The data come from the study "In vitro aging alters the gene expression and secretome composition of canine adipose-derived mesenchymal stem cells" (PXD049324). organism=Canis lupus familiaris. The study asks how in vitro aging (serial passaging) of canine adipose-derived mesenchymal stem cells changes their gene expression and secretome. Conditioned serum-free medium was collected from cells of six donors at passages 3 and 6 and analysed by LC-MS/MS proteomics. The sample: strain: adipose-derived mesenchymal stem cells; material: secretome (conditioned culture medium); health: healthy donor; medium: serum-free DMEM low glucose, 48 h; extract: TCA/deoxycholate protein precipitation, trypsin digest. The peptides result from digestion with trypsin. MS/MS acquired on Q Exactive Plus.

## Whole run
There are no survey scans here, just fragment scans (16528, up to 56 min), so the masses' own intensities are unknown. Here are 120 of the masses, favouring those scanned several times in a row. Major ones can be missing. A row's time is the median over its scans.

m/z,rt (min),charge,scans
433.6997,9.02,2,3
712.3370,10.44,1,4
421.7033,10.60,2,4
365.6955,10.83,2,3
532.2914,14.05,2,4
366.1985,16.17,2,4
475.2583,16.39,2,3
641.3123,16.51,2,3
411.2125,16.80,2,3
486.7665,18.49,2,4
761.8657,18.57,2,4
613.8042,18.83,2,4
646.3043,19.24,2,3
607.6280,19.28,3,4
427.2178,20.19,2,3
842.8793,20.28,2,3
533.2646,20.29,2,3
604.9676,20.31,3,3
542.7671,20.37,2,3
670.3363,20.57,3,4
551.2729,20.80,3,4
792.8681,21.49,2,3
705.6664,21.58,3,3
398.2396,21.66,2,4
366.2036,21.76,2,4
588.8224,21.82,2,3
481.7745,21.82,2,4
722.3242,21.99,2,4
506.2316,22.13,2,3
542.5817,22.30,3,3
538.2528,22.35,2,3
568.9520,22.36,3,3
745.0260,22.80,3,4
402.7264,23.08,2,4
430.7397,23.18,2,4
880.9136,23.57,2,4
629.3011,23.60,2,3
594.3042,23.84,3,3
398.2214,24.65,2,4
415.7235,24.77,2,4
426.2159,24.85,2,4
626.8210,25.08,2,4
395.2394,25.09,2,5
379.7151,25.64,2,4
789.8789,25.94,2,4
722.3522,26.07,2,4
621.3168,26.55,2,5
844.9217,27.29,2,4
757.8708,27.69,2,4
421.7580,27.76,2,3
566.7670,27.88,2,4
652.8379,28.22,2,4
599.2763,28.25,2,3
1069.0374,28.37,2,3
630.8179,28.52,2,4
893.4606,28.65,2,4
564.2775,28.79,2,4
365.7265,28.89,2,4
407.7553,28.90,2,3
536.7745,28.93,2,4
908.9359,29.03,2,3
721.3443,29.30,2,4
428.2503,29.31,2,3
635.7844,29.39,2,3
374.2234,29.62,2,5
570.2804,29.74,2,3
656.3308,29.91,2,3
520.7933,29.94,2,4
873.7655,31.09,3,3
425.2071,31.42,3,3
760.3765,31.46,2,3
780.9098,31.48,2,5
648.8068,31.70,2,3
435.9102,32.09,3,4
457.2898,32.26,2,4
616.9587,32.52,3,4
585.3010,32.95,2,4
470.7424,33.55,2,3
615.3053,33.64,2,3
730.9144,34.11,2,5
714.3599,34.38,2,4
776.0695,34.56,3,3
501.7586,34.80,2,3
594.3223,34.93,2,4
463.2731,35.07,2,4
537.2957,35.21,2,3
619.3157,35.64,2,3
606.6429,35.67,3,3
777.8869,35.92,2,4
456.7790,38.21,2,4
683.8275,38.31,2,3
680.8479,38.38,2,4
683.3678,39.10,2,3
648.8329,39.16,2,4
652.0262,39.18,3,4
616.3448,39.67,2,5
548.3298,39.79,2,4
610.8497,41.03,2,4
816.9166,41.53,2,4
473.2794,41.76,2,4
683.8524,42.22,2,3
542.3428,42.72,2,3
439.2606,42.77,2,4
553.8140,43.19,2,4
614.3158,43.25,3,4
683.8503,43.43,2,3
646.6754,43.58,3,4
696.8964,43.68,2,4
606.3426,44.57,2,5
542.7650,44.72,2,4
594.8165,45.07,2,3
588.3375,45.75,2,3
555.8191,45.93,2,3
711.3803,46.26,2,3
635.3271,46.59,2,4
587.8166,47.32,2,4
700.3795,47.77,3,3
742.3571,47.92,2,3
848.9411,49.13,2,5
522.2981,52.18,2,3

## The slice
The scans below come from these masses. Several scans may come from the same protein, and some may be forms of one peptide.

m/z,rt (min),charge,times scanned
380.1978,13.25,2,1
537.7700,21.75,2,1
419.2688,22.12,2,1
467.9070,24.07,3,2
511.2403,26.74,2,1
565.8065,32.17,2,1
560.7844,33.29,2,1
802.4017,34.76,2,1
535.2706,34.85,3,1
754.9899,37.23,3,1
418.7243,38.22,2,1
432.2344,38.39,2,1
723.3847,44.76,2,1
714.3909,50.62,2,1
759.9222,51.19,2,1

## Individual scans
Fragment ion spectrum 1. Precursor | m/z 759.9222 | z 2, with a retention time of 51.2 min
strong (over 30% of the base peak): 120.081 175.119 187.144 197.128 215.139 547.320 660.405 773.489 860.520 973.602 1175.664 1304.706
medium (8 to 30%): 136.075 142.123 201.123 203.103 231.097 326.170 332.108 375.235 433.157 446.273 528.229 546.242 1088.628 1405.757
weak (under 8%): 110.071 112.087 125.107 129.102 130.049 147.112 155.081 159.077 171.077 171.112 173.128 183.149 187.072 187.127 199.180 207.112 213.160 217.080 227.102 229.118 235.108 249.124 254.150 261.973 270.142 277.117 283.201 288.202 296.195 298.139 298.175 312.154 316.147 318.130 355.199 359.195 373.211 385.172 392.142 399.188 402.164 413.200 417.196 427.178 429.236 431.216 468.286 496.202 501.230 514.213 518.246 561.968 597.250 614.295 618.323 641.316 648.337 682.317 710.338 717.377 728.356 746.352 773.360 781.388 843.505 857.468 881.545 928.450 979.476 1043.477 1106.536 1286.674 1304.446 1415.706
Fragment annotation: {"y1 +R": 175.119, "y2 +I": 288.202, "y3 +S": 375.235, "y4 +A": 446.273, "y5 +T": 547.320, "y6 +L": 660.405, "y7 +L": 773.489, "y8 +S": 860.520, "y9 +L": 973.602, "y10 +D": 1088.628, "y11 +S": 1175.664, "y12 +E": 1304.706, "y13 +T": 1405.757, "b2 +IT": 215.139, "b4 +ES": 431.216, "b5 +D": 546.242, "b7 +LS": 746.352, "b2-18": 197.128, "b3-18": 326.170, "b4-18": 413.200, "b5-18": 528.229, "b6-18": 641.316, "a2": 187.144, "a5": 518.246, "internal AS": 159.077, "internal LS-28": 173.128, "internal LS": 201.123, "internal TE-28": 203.103, "internal ES": 217.080, "internal DL": 229.118, "internal TE": 231.097, "internal TES": 318.130, "internal ESD": 332.108, "internal LTAS": 373.211, "internal DLSL": 429.236, "internal TESD": 433.157, "imm. R-17": 112.087}
Top hit: ITESDLSLLTASIR [confident, 99%]
Protein: Filamin C (FLNC, A0A8C0SKS1)

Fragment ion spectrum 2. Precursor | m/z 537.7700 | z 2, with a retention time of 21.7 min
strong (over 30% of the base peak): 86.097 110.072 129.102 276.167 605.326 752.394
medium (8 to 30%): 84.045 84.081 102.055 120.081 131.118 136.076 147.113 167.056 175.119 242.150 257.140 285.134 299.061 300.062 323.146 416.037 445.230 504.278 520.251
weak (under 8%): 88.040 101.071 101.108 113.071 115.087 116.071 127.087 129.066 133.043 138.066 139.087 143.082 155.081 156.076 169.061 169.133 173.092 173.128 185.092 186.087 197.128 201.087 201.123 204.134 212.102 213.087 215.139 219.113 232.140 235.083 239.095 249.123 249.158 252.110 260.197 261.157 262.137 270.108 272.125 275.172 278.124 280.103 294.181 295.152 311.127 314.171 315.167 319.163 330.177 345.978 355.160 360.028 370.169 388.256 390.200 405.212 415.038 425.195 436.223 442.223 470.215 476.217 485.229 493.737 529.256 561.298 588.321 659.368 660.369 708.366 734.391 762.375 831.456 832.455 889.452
Fragment annotation: {"y1 +R": 175.119, "y2 +T": 276.167, "y3 +E": 405.212, "y4 +V": 504.278, "y5 +T": 605.326, "y6 +F": 752.394, "y7 +H": 889.452, "y7^2": 445.230, "b2 +AN": 186.087, "b3 +H": 323.146, "b4 +F": 470.215, "y6-18": 734.391, "y7-18^2": 436.223, "y8-17^2": 493.737, "b2-17": 169.061, "a3": 295.152, "a4": 442.223, "precursor-17^2": 529.256, "internal TV-28": 173.128, "internal TV": 201.123, "internal FT": 249.123, "internal NH": 252.110, "internal HF-28": 257.140, "internal HF": 285.134, "imm. E-18": 84.045, "imm. E": 102.055, "imm. H": 110.072, "imm. F": 120.081}
Top hit: ANHFTVETR [confident, 99%]
Protein: Filamin C (FLNC, A0A8C0SKS1)

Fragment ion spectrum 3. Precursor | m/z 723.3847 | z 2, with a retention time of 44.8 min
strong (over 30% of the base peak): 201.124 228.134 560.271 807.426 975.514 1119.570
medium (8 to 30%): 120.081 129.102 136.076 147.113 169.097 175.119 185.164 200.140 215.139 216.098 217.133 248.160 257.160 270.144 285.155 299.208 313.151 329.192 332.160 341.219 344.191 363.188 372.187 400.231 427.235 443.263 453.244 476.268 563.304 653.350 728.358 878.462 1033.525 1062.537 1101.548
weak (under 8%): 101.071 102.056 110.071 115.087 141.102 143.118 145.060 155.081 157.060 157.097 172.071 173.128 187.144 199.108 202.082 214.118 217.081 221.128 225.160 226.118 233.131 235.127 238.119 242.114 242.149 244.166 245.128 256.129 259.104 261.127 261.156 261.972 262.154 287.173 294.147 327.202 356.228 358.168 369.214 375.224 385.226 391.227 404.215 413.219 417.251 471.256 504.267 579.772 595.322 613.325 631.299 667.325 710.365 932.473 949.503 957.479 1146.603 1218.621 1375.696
Fragment annotation: {"y1 +K": 147.113, "y2 +T": 248.160, "y3 +D": 363.188, "y4 +I": 476.268, "y5 +S": 563.304, "y6 +F": 710.365, "y7 +P": 807.426, "y7^2": 404.215, "y8 +A": 878.462, "y9 +P": 975.514, "y10 +S": 1062.537, "y11 +G": 1119.570, "b3 +GGL": 228.134, "b4 +V": 327.202, "b6 +GS": 471.256, "y1-18": 129.102, "y11-18": 1101.548, "b6-18": 453.244, "a3": 200.140, "a4": 299.208, "a6": 443.263, "internal PA-28": 141.102, "internal GS": 145.060, "internal VG": 157.097, "internal PA": 169.097, "internal SI-28": 173.128, "internal SI": 201.124, "internal DT": 217.081, "internal PF-28": 217.133, "internal SPA-18": 238.119, "internal GSP": 242.114, "internal PF": 245.128, "internal SPA": 256.129, "internal GSPA": 313.151, "internal PFS": 332.160, "internal PAPF": 413.219, "internal PFSID": 560.271, "imm. F": 120.081}
Top hit: GGLVGSPAPFSIDTK [confident, 99%]
Protein: Filamin C (FLNC, A0A8C0SKS1)

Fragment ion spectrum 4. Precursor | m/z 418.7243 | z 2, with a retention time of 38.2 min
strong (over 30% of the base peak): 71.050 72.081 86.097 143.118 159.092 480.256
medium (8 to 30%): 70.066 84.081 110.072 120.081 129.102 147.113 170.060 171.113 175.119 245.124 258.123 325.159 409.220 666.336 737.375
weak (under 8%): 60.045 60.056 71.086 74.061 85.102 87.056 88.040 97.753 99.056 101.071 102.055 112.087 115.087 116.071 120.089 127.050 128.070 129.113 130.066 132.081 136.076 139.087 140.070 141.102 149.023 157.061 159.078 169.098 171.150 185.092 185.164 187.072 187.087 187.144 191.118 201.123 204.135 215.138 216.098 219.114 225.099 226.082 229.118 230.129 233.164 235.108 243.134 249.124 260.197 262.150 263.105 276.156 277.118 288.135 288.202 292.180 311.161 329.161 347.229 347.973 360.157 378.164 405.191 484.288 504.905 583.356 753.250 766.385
Fragment annotation: {"y1 +R": 175.119, "y2 +S": 262.150, "y3 +F": 409.220, "y4 +A": 480.256, "y5 +W": 666.336, "y6 +A": 737.375, "b2 +VA": 171.113, "y2-17": 245.124, "y5-17^2": 325.159, "a2": 143.118, "internal AF-28": 191.118, "internal AF": 219.114, "internal AW-28": 230.129, "internal FS": 235.108, "internal AW": 258.123, "internal AWA": 329.161, "internal WAF": 405.191, "imm. S": 60.045, "imm. V": 72.081, "imm. R-17": 112.087, "imm. F": 120.081, "imm. R": 129.113, "imm. W": 159.092}
Top hit: VAWAFSR [confident, 99%]
Protein: Lactoylglutathione lyase (GLO1, A0A8C0TFS1)

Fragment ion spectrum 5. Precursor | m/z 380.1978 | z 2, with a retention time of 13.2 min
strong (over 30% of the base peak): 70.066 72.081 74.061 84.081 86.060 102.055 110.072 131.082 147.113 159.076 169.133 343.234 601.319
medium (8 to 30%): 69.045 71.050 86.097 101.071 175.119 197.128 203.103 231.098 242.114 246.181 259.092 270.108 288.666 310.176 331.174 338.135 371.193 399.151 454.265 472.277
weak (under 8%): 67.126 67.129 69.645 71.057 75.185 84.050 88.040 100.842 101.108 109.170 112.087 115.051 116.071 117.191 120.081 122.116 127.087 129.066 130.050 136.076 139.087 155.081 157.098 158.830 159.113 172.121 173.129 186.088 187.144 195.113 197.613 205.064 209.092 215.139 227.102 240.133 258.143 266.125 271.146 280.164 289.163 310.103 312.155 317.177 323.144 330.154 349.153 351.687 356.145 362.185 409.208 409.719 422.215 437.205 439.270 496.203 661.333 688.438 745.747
Fragment annotation: {"y1 +K": 147.113, "y2 +V": 246.181, "y3 +P": 343.234, "y4 +E": 472.277, "y5 +E": 601.319, "y6^2 +T": 351.687, "b2 +GT": 159.076, "y4-18": 454.265, "b3-18": 270.108, "b4-18": 399.151, "b5-18": 496.203, "a2": 131.082, "precursor-18^2": 371.193, "internal PV-28": 169.133, "internal PV": 197.128, "internal TE-28": 203.103, "internal EP-18": 209.092, "internal EP": 227.102, "internal TE": 231.098, "internal EE": 259.092, "internal EEP-18": 338.135, "internal EEP": 356.145, "imm. P": 70.066, "imm. V": 72.081, "imm. T": 74.061, "imm. K-17": 84.081, "imm. K": 101.108, "imm. E": 102.055}
Top hit: GTEEPVK [confident, 98%]
Protein: Filamin C (FLNC, A0A8C0SKS1)

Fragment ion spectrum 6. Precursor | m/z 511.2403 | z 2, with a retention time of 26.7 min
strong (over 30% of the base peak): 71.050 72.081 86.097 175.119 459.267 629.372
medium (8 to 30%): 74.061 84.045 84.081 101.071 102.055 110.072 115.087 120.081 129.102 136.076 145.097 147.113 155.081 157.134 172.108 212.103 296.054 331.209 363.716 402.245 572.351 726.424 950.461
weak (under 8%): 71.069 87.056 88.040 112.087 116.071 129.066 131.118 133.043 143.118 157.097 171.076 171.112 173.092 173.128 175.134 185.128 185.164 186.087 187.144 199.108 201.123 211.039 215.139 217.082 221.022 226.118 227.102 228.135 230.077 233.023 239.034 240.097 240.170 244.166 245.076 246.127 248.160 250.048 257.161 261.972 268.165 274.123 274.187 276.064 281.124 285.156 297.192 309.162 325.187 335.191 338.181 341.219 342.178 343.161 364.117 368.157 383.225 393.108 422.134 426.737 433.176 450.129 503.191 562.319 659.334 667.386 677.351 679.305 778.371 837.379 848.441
Fragment annotation: {"y1 +R": 175.119, "y2 +V": 274.187, "y3 +G": 331.209, "y4 +A": 402.245, "y5 +G": 459.267, "y6 +L": 572.351, "y7 +G": 629.372, "y8 +P": 726.424, "y8^2": 363.716, "b2 +C[Trioxidation]S": 239.034, "b3 +G": 296.054, "b4 +P": 393.108, "b5 +G": 450.129, "y2-17": 257.161, "y10-18^2": 426.737, "b2-18": 221.022, "a2": 211.039, "a5": 422.134, "internal GA-28": 101.071, "internal GA": 129.066, "internal GV-28": 129.102, "internal GL-28": 143.118, "internal GP": 155.081, "internal GV": 157.097, "internal GL": 171.112, "internal GAG": 186.087, "internal GPG": 212.103, "internal GLG": 228.135, "internal PGL": 268.165, "internal GAGV": 285.156, "internal GPGL": 325.187, "imm. V": 72.081, "imm. L/I": 86.097, "imm. R-17": 112.087}
Top hit: C[Trioxidation]SGPGLGAGVR [probable, 85%]; else another sequence or form [unlikely, 15%]
Protein: Filamin C (FLNC, A0A8C0SKS1)

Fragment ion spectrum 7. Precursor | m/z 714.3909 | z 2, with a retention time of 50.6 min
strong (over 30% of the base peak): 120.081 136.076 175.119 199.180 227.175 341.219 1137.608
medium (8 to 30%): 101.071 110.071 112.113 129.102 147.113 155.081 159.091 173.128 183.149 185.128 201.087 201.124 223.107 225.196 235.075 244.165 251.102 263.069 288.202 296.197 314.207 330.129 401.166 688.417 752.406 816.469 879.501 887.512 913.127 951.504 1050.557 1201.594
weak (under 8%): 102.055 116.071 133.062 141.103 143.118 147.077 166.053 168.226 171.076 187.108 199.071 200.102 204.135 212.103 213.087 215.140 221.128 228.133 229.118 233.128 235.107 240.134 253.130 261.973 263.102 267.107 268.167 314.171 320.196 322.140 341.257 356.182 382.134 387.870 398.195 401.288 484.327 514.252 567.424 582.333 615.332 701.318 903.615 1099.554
Fragment annotation: {"y1 +R": 175.119, "y2 +L": 288.202, "y3 +L": 401.288, "y6 +GFM[Oxidation]": 752.406, "y8 +AQ": 951.504, "y10 +SY": 1201.594, "b2 +II": 227.175, "b3 +S": 314.207, "y4-64": 484.327, "y6-64": 688.417, "y7-64": 816.469, "y8-64": 887.512, "y10-64": 1137.608, "b3-18": 296.197, "a2": 199.180, "internal SYA": 322.140, "imm. Q": 101.071, "imm. F": 120.081, "imm. Y": 136.076}
Top hit: IISYAQGFM[Oxidation]LLR [likely, 75%]; else another sequence or form [unlikely, 25%]
Protein: 6-phosphogluconate dehydrogenase, decarboxylating (PGD, A0A8C0NZ22), if the peptide is right

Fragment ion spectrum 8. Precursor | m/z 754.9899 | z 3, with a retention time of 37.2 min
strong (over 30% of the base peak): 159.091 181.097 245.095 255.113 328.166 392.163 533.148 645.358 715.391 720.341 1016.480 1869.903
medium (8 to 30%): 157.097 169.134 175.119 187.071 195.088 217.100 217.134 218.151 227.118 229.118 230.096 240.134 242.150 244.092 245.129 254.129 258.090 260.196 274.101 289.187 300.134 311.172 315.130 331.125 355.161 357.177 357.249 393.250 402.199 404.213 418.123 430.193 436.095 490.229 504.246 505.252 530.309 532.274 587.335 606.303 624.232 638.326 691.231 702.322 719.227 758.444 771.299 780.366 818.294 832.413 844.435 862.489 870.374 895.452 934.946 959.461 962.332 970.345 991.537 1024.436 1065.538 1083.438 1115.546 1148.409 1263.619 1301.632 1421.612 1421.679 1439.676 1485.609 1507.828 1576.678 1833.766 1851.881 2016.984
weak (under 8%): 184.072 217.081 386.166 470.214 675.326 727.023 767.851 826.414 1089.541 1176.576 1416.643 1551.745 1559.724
Fragment annotation: {"y3 +FVK": 393.250, "y4 +H": 530.309, "y5 +G": 587.335, "y7 +GA": 715.391, "y8 +E": 844.435, "y9 +D": 959.461, "y10 +G": 1016.480, "y11 +V": 1115.546, "y12 +W": 1301.632, "y13 +D": 1416.643, "y14 +C[Carbamidomethyl]": 1576.678, "y16 +PC[Carbamidomethyl]": 1833.766, "b2 +VG": 157.097, "b5 +SGE": 430.193, "b9": 962.332, "b10 +W": 1148.409, "y8-18": 826.414, "a5": 402.199, "internal SGE": 274.101, "internal EGAG": 315.130, "internal GSGE": 331.125, "internal PC[Carbamidomethyl]C[Carbamidomethyl]": 418.123, "internal C[Carbamidomethyl]C[Carbamidomethyl]D": 436.095, "internal PC[Carbamidomethyl]C[Carbamidomethyl]D": 533.148, "internal PC[Carbamidomethyl]C[Carbamidomethyl]DW": 719.227, "internal PC[Carbamidomethyl]C[Carbamidomethyl]DWV": 818.294, "imm. W": 159.091}
Top hit: VGSGEPC[Carbamidomethyl]C[Carbamidomethyl]DWVGDEGAGHFVK [confident, 99%]
Protein: 6-phosphogluconate dehydrogenase, decarboxylating (PGD, A0A8C0NZ22)
Likely co-fragmented peptide: M[Oxidation]PFPVNHGTSSEDSLLQDAAK [z=3] - y2 218.151, b2 245.095, y3 289.187, b3 392.163, y4 404.213, y5 532.274, y6 645.358, y7 758.444, y10 1089.541, y11 1176.576, y14 1421.679

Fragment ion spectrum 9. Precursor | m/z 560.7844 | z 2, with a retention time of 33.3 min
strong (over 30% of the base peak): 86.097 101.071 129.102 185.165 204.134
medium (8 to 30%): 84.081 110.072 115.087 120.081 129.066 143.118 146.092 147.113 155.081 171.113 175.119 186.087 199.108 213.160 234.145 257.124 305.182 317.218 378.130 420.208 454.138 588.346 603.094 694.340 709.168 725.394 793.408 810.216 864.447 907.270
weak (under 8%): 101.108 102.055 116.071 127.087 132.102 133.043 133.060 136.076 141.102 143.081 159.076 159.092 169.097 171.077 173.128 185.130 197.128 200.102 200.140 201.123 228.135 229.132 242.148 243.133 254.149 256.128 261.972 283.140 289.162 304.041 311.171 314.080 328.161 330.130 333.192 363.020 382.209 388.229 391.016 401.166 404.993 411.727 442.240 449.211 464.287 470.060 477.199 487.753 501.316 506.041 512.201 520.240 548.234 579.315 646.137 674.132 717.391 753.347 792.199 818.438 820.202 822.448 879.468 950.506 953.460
Fragment annotation: {"y1 +K": 147.113, "y2 +G": 204.134, "y3 +I": 317.218, "y4 +F": 464.287, "y5 +D": 579.315, "y6 +D": 694.340, "y7 +V": 793.408, "y8 +A": 864.447, "b2 +AG": 129.066, "b3 +Q": 257.124, "b4 +A": 328.161, "y1-18": 129.102, "y9-18^2": 487.753, "a2": 101.071, "a3": 229.132, "internal VDD": 330.130, "internal DDF": 378.130, "internal AVDD": 401.166, "internal VDDF": 477.199, "imm. K-17": 84.081, "imm. L/I": 86.097, "imm. K": 101.108, "imm. F": 120.081}
Top hit: AGQAVDDFIGK [confident, 99%]
Protein: 6-phosphogluconate dehydrogenase, decarboxylating (PGD, A0A8C0NZ22)

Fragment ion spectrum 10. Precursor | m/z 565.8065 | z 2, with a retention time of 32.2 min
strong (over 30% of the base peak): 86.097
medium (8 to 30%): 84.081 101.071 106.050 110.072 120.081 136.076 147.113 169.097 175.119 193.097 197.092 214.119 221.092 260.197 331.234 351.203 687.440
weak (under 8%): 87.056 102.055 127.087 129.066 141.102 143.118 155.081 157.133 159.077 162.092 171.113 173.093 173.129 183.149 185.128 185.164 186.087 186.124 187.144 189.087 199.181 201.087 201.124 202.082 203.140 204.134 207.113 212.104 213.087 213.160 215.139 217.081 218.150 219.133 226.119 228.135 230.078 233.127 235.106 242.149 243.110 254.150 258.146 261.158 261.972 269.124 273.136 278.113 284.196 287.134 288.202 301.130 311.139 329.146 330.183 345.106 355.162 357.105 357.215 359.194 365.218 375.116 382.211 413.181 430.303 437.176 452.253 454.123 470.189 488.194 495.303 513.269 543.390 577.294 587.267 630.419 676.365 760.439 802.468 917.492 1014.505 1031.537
Fragment annotation: {"y1 +K": 147.113, "y2 +L": 260.197, "y3 +A": 331.234, "y4 +V": 430.303, "y5 +L": 543.390, "y6 +S": 630.419, "y7 +G": 687.440, "y8 +D": 802.468, "y9 +D": 917.492, "y10 +N": 1031.537, "b2 +VN": 214.119, "b3 +D": 329.146, "y10-17": 1014.505, "b2-17": 197.092, "a2": 186.124, "internal GSL": 258.146, "internal LVA": 284.196, "internal NDD": 345.106, "internal GSLV": 357.215, "internal DDGS": 375.116, "imm. K-17": 84.081, "imm. L/I": 86.097, "imm. N": 87.056}
Top hit: VNDDGSLVALK [confident, 99%]
Protein: Cadherin-13 (CDH13, A0A8C0SZW7)

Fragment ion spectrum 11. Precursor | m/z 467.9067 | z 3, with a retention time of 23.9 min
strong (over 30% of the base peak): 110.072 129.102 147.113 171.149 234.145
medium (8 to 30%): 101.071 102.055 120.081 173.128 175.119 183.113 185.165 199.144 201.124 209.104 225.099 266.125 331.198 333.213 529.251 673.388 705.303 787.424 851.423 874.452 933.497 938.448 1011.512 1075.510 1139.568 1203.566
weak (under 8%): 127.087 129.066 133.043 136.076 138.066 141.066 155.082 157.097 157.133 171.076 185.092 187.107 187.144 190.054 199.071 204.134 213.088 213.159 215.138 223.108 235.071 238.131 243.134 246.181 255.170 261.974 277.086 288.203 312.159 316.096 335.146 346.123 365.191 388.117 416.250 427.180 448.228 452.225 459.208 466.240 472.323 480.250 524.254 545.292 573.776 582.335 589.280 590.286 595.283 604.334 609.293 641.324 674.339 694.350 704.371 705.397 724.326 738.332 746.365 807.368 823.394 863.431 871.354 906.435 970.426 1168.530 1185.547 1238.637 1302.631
Fragment annotation: {"y1 +K": 147.113, "y2 +S": 234.145, "y3 +V": 333.213, "y4 +M[Oxidation]": 480.250, "y5 +E": 609.293, "y6 +E": 738.332, "y7 +L": 851.423, "y8 +S": 938.448, "y9 +H": 1075.510, "y10^2 +A": 573.776, "y11 +G": 1203.566, "y12 +V": 1302.631, "b2 +VV": 199.144, "y1-18": 129.102, "y4-64": 416.250, "y5-64": 545.292, "y6-64": 674.339, "y7-64": 787.424, "y8-64": 874.452, "y9-64": 1011.512, "y9-18^2": 529.251, "y11-64": 1139.568, "y11-18": 1185.547, "y12-64": 1238.637, "a2": 171.149, "internal GAH": 266.125, "internal VGAH": 365.191, "internal SLEE": 459.208, "imm. E": 102.055, "imm. H": 110.072}
Top hit: VVGAHSLEEM[Oxidation]VSK [confident, 99%]
Protein: 6-phosphogluconate dehydrogenase, decarboxylating (PGD, A0A8C0NZ22)

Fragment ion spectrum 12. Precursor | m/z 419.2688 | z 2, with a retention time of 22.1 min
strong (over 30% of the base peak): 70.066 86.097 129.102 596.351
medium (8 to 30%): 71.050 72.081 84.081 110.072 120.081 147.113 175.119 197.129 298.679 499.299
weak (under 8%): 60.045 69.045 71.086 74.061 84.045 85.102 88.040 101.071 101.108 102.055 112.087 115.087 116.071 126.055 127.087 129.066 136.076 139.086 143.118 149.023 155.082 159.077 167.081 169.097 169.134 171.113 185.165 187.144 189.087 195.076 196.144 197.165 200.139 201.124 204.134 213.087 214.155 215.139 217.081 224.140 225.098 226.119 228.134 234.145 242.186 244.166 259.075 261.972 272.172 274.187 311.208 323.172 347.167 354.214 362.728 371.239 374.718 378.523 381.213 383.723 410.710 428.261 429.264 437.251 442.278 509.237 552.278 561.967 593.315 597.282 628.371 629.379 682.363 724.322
Fragment annotation: {"y1 +R": 175.119, "y2 +V": 274.187, "y3 +P": 371.239, "y4 +A": 442.278, "y5 +G": 499.299, "y6 +P": 596.351, "y6^2": 298.679, "y7^2 +K": 362.728, "b2 +LK": 242.186, "y3-17": 354.214, "internal PGA": 226.119, "internal PGAP": 323.172, "imm. P": 70.066, "imm. V": 72.081, "imm. K-17": 84.081, "imm. L/I": 86.097, "imm. K": 101.108, "imm. R-17": 112.087}
Top hit: LKPGAPVR [probable, 95%]
Protein: Filamin C (FLNC, A0A8C0SKS1)

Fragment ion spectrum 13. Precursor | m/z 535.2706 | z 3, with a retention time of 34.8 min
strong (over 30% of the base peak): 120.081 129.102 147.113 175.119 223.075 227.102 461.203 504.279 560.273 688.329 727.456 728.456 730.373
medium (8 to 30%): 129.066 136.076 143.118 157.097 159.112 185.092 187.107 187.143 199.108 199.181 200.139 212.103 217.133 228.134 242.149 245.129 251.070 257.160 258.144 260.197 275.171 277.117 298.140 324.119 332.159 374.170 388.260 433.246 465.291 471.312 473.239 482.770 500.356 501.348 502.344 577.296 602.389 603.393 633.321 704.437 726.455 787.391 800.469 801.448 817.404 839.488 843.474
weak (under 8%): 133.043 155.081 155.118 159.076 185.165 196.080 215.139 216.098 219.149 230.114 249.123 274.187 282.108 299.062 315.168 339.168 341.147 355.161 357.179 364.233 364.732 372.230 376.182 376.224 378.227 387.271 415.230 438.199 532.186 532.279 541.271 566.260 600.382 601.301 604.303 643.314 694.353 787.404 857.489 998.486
Fragment annotation: {"y1 +K": 147.113, "y2 +Q": 275.171, "y3 +T": 376.224, "y4 +G": 433.246, "y5 +A": 504.279, "y6 +E": 633.321, "y7 +P": 730.373, "y8 +S": 817.404, "b2 +SP": 185.092, "b3 +F": 332.159, "b4 +E": 461.203, "b5 +V": 560.273, "b6 +Q": 688.329, "b7 +V": 787.404, "y1-18": 129.102, "y2-18": 257.160, "y2-17": 258.144, "y4-18": 415.230, "y7-17^2": 357.179, "a2": 157.097, "a5": 532.279, "internal AGT-18": 212.103, "internal AGT": 230.114, "internal PEA": 298.140, "internal QVS": 315.168, "internal PEAG": 355.161, "internal PFE": 374.170, "internal PFEV": 473.239, "internal PFEVQ": 601.301, "imm. F": 120.081}
Top hit: SPFEVQVSPEAGTQK [confident, 99%]
Protein: Filamin C (FLNC, A0A8C0SKS1)

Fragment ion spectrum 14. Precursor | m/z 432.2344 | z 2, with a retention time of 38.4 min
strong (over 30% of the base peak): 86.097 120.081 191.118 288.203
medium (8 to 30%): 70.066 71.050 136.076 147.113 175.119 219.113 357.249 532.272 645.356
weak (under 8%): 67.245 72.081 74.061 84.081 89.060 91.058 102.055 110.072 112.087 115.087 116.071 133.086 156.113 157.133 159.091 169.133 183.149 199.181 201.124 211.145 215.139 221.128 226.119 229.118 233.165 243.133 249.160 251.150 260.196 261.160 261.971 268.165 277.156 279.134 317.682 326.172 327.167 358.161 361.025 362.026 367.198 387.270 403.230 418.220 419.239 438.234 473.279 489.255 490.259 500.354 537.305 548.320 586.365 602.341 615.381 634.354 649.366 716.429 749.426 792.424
Fragment annotation: {"y1 +R": 175.119, "y2 +I": 288.203, "y3 +D": 403.230, "y4 +E": 532.272, "y5 +L": 645.356, "y6 +F": 792.424, "b2 +AF": 219.113, "a2": 191.118, "internal DI-28": 201.124, "internal LE-28": 215.139, "internal DI": 229.118, "internal FL-28": 233.165, "internal LE": 243.133, "internal FL": 261.160, "internal LED": 358.161, "imm. L/I": 86.097, "imm. E": 102.055, "imm. R-17": 112.087, "imm. F": 120.081}
Top hit: AFLEDIR [confident, 99%]
Protein: 6-phosphogluconate dehydrogenase, decarboxylating (PGD, A0A8C0NZ22)

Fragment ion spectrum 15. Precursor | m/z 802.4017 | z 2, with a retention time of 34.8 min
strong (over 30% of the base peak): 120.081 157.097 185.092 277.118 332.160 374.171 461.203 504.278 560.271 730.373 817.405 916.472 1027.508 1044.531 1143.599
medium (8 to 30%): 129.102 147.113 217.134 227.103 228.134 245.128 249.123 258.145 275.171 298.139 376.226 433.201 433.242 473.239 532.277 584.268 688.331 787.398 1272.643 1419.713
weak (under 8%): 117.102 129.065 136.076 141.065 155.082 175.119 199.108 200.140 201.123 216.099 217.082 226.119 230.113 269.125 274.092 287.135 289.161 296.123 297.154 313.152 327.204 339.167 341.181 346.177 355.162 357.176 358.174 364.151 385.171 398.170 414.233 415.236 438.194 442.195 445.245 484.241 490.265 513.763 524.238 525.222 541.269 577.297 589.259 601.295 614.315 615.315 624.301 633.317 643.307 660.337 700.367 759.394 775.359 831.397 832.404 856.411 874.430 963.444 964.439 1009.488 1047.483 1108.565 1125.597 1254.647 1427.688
Same neutral mass as scan 13, at another charge and at about the same time. Recurring here: that scan's b7, y1, y2, y4, y5, y6, y7 and y8.
Fragment annotation: {"y1 +K": 147.113, "y2 +Q": 275.171, "y4 +GT": 433.242, "y5 +A": 504.278, "y6 +E": 633.317, "y7 +P": 730.373, "y8 +S": 817.405, "y9 +V": 916.472, "y10 +Q": 1044.531, "y11 +V": 1143.599, "y12 +E": 1272.643, "y13 +F": 1419.713, "b2 +SP": 185.092, "b3 +F": 332.160, "b4 +E": 461.203, "b5 +V": 560.271, "b6 +Q": 688.331, "b7 +V": 787.398, "b8 +S": 874.430, "y1-18": 129.102, "y2-17": 258.145, "y6-18": 615.315, "y7-17^2": 357.176, "y10-17": 1027.508, "y10-18^2": 513.763, "y11-18": 1125.597, "b8-18": 856.411, "a2": 157.097, "a5": 532.277, "a6": 660.337, "internal AG": 129.065, "internal PE-28": 199.108, "internal VQ-28": 200.140, "internal PF-28": 217.134, "internal PE": 227.103, "internal VQ": 228.134, "internal TQ": 230.113, "internal PF": 245.128, "internal FE-28": 249.123, "internal GTQ-18": 269.125, "internal FE": 277.118, "internal GTQ": 287.135, "internal PEA": 298.139, "internal VQV": 327.204, "internal PEAG": 355.162, "internal AGTQ": 358.174, "internal PFE": 374.171, "internal SPEA": 385.171, "internal VQVS": 414.233, "internal PFEV": 473.239, "internal PEAGTQ": 584.268, "internal PFEVQ": 601.295, "internal PFEVQV": 700.367, "imm. F": 120.081}
Top hit: SPFEVQVSPEAGTQK [confident, 99%]
Protein: Filamin C (FLNC, A0A8C0SKS1)

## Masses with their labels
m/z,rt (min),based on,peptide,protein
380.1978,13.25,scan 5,GTEEPVK,FLNC
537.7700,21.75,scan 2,ANHFTVETR,FLNC
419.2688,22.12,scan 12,LKPGAPVR,FLNC
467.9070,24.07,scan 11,VVGAHSLEEM[Oxidation]VSK,PGD
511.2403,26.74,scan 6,C[Trioxidation]SGPGLGAGVR,FLNC
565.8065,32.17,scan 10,VNDDGSLVALK,CDH13
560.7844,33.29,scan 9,AGQAVDDFIGK,PGD
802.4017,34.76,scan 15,SPFEVQVSPEAGTQK,FLNC
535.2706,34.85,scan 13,SPFEVQVSPEAGTQK,FLNC
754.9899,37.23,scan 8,VGSGEPC[Carbamidomethyl]C[Carbamidomethyl]DWVGDEGAGHFVK,PGD
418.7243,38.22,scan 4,VAWAFSR,GLO1
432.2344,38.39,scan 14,AFLEDIR,PGD
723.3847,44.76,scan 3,GGLVGSPAPFSIDTK,FLNC
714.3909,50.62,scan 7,IISYAQGFM[Oxidation]LLR (uncertain),"PGD, if the peptide is right"
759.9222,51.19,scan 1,ITESDLSLLTASIR,FLNC

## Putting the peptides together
- Scans 1, 2, 3, 5, 6, 12, 13 and 15: 7 peptides of Filamin C (FLNC, A0A8C0SKS1). These scans cover residues 263-270, 519-525, 560-574, 1075-1089, 1369-1377, 1449-1459 and 1964-1977 of its 2720 residues.
- Scans 8, 9, 11 and 14: 4 peptides of 6-phosphogluconate dehydrogenase, decarboxylating (PGD, A0A8C0NZ22). These scans cover residues 52-64, 77-87, 164-184 and 318-324 of its 563 residues. Scan 7 may belong here too.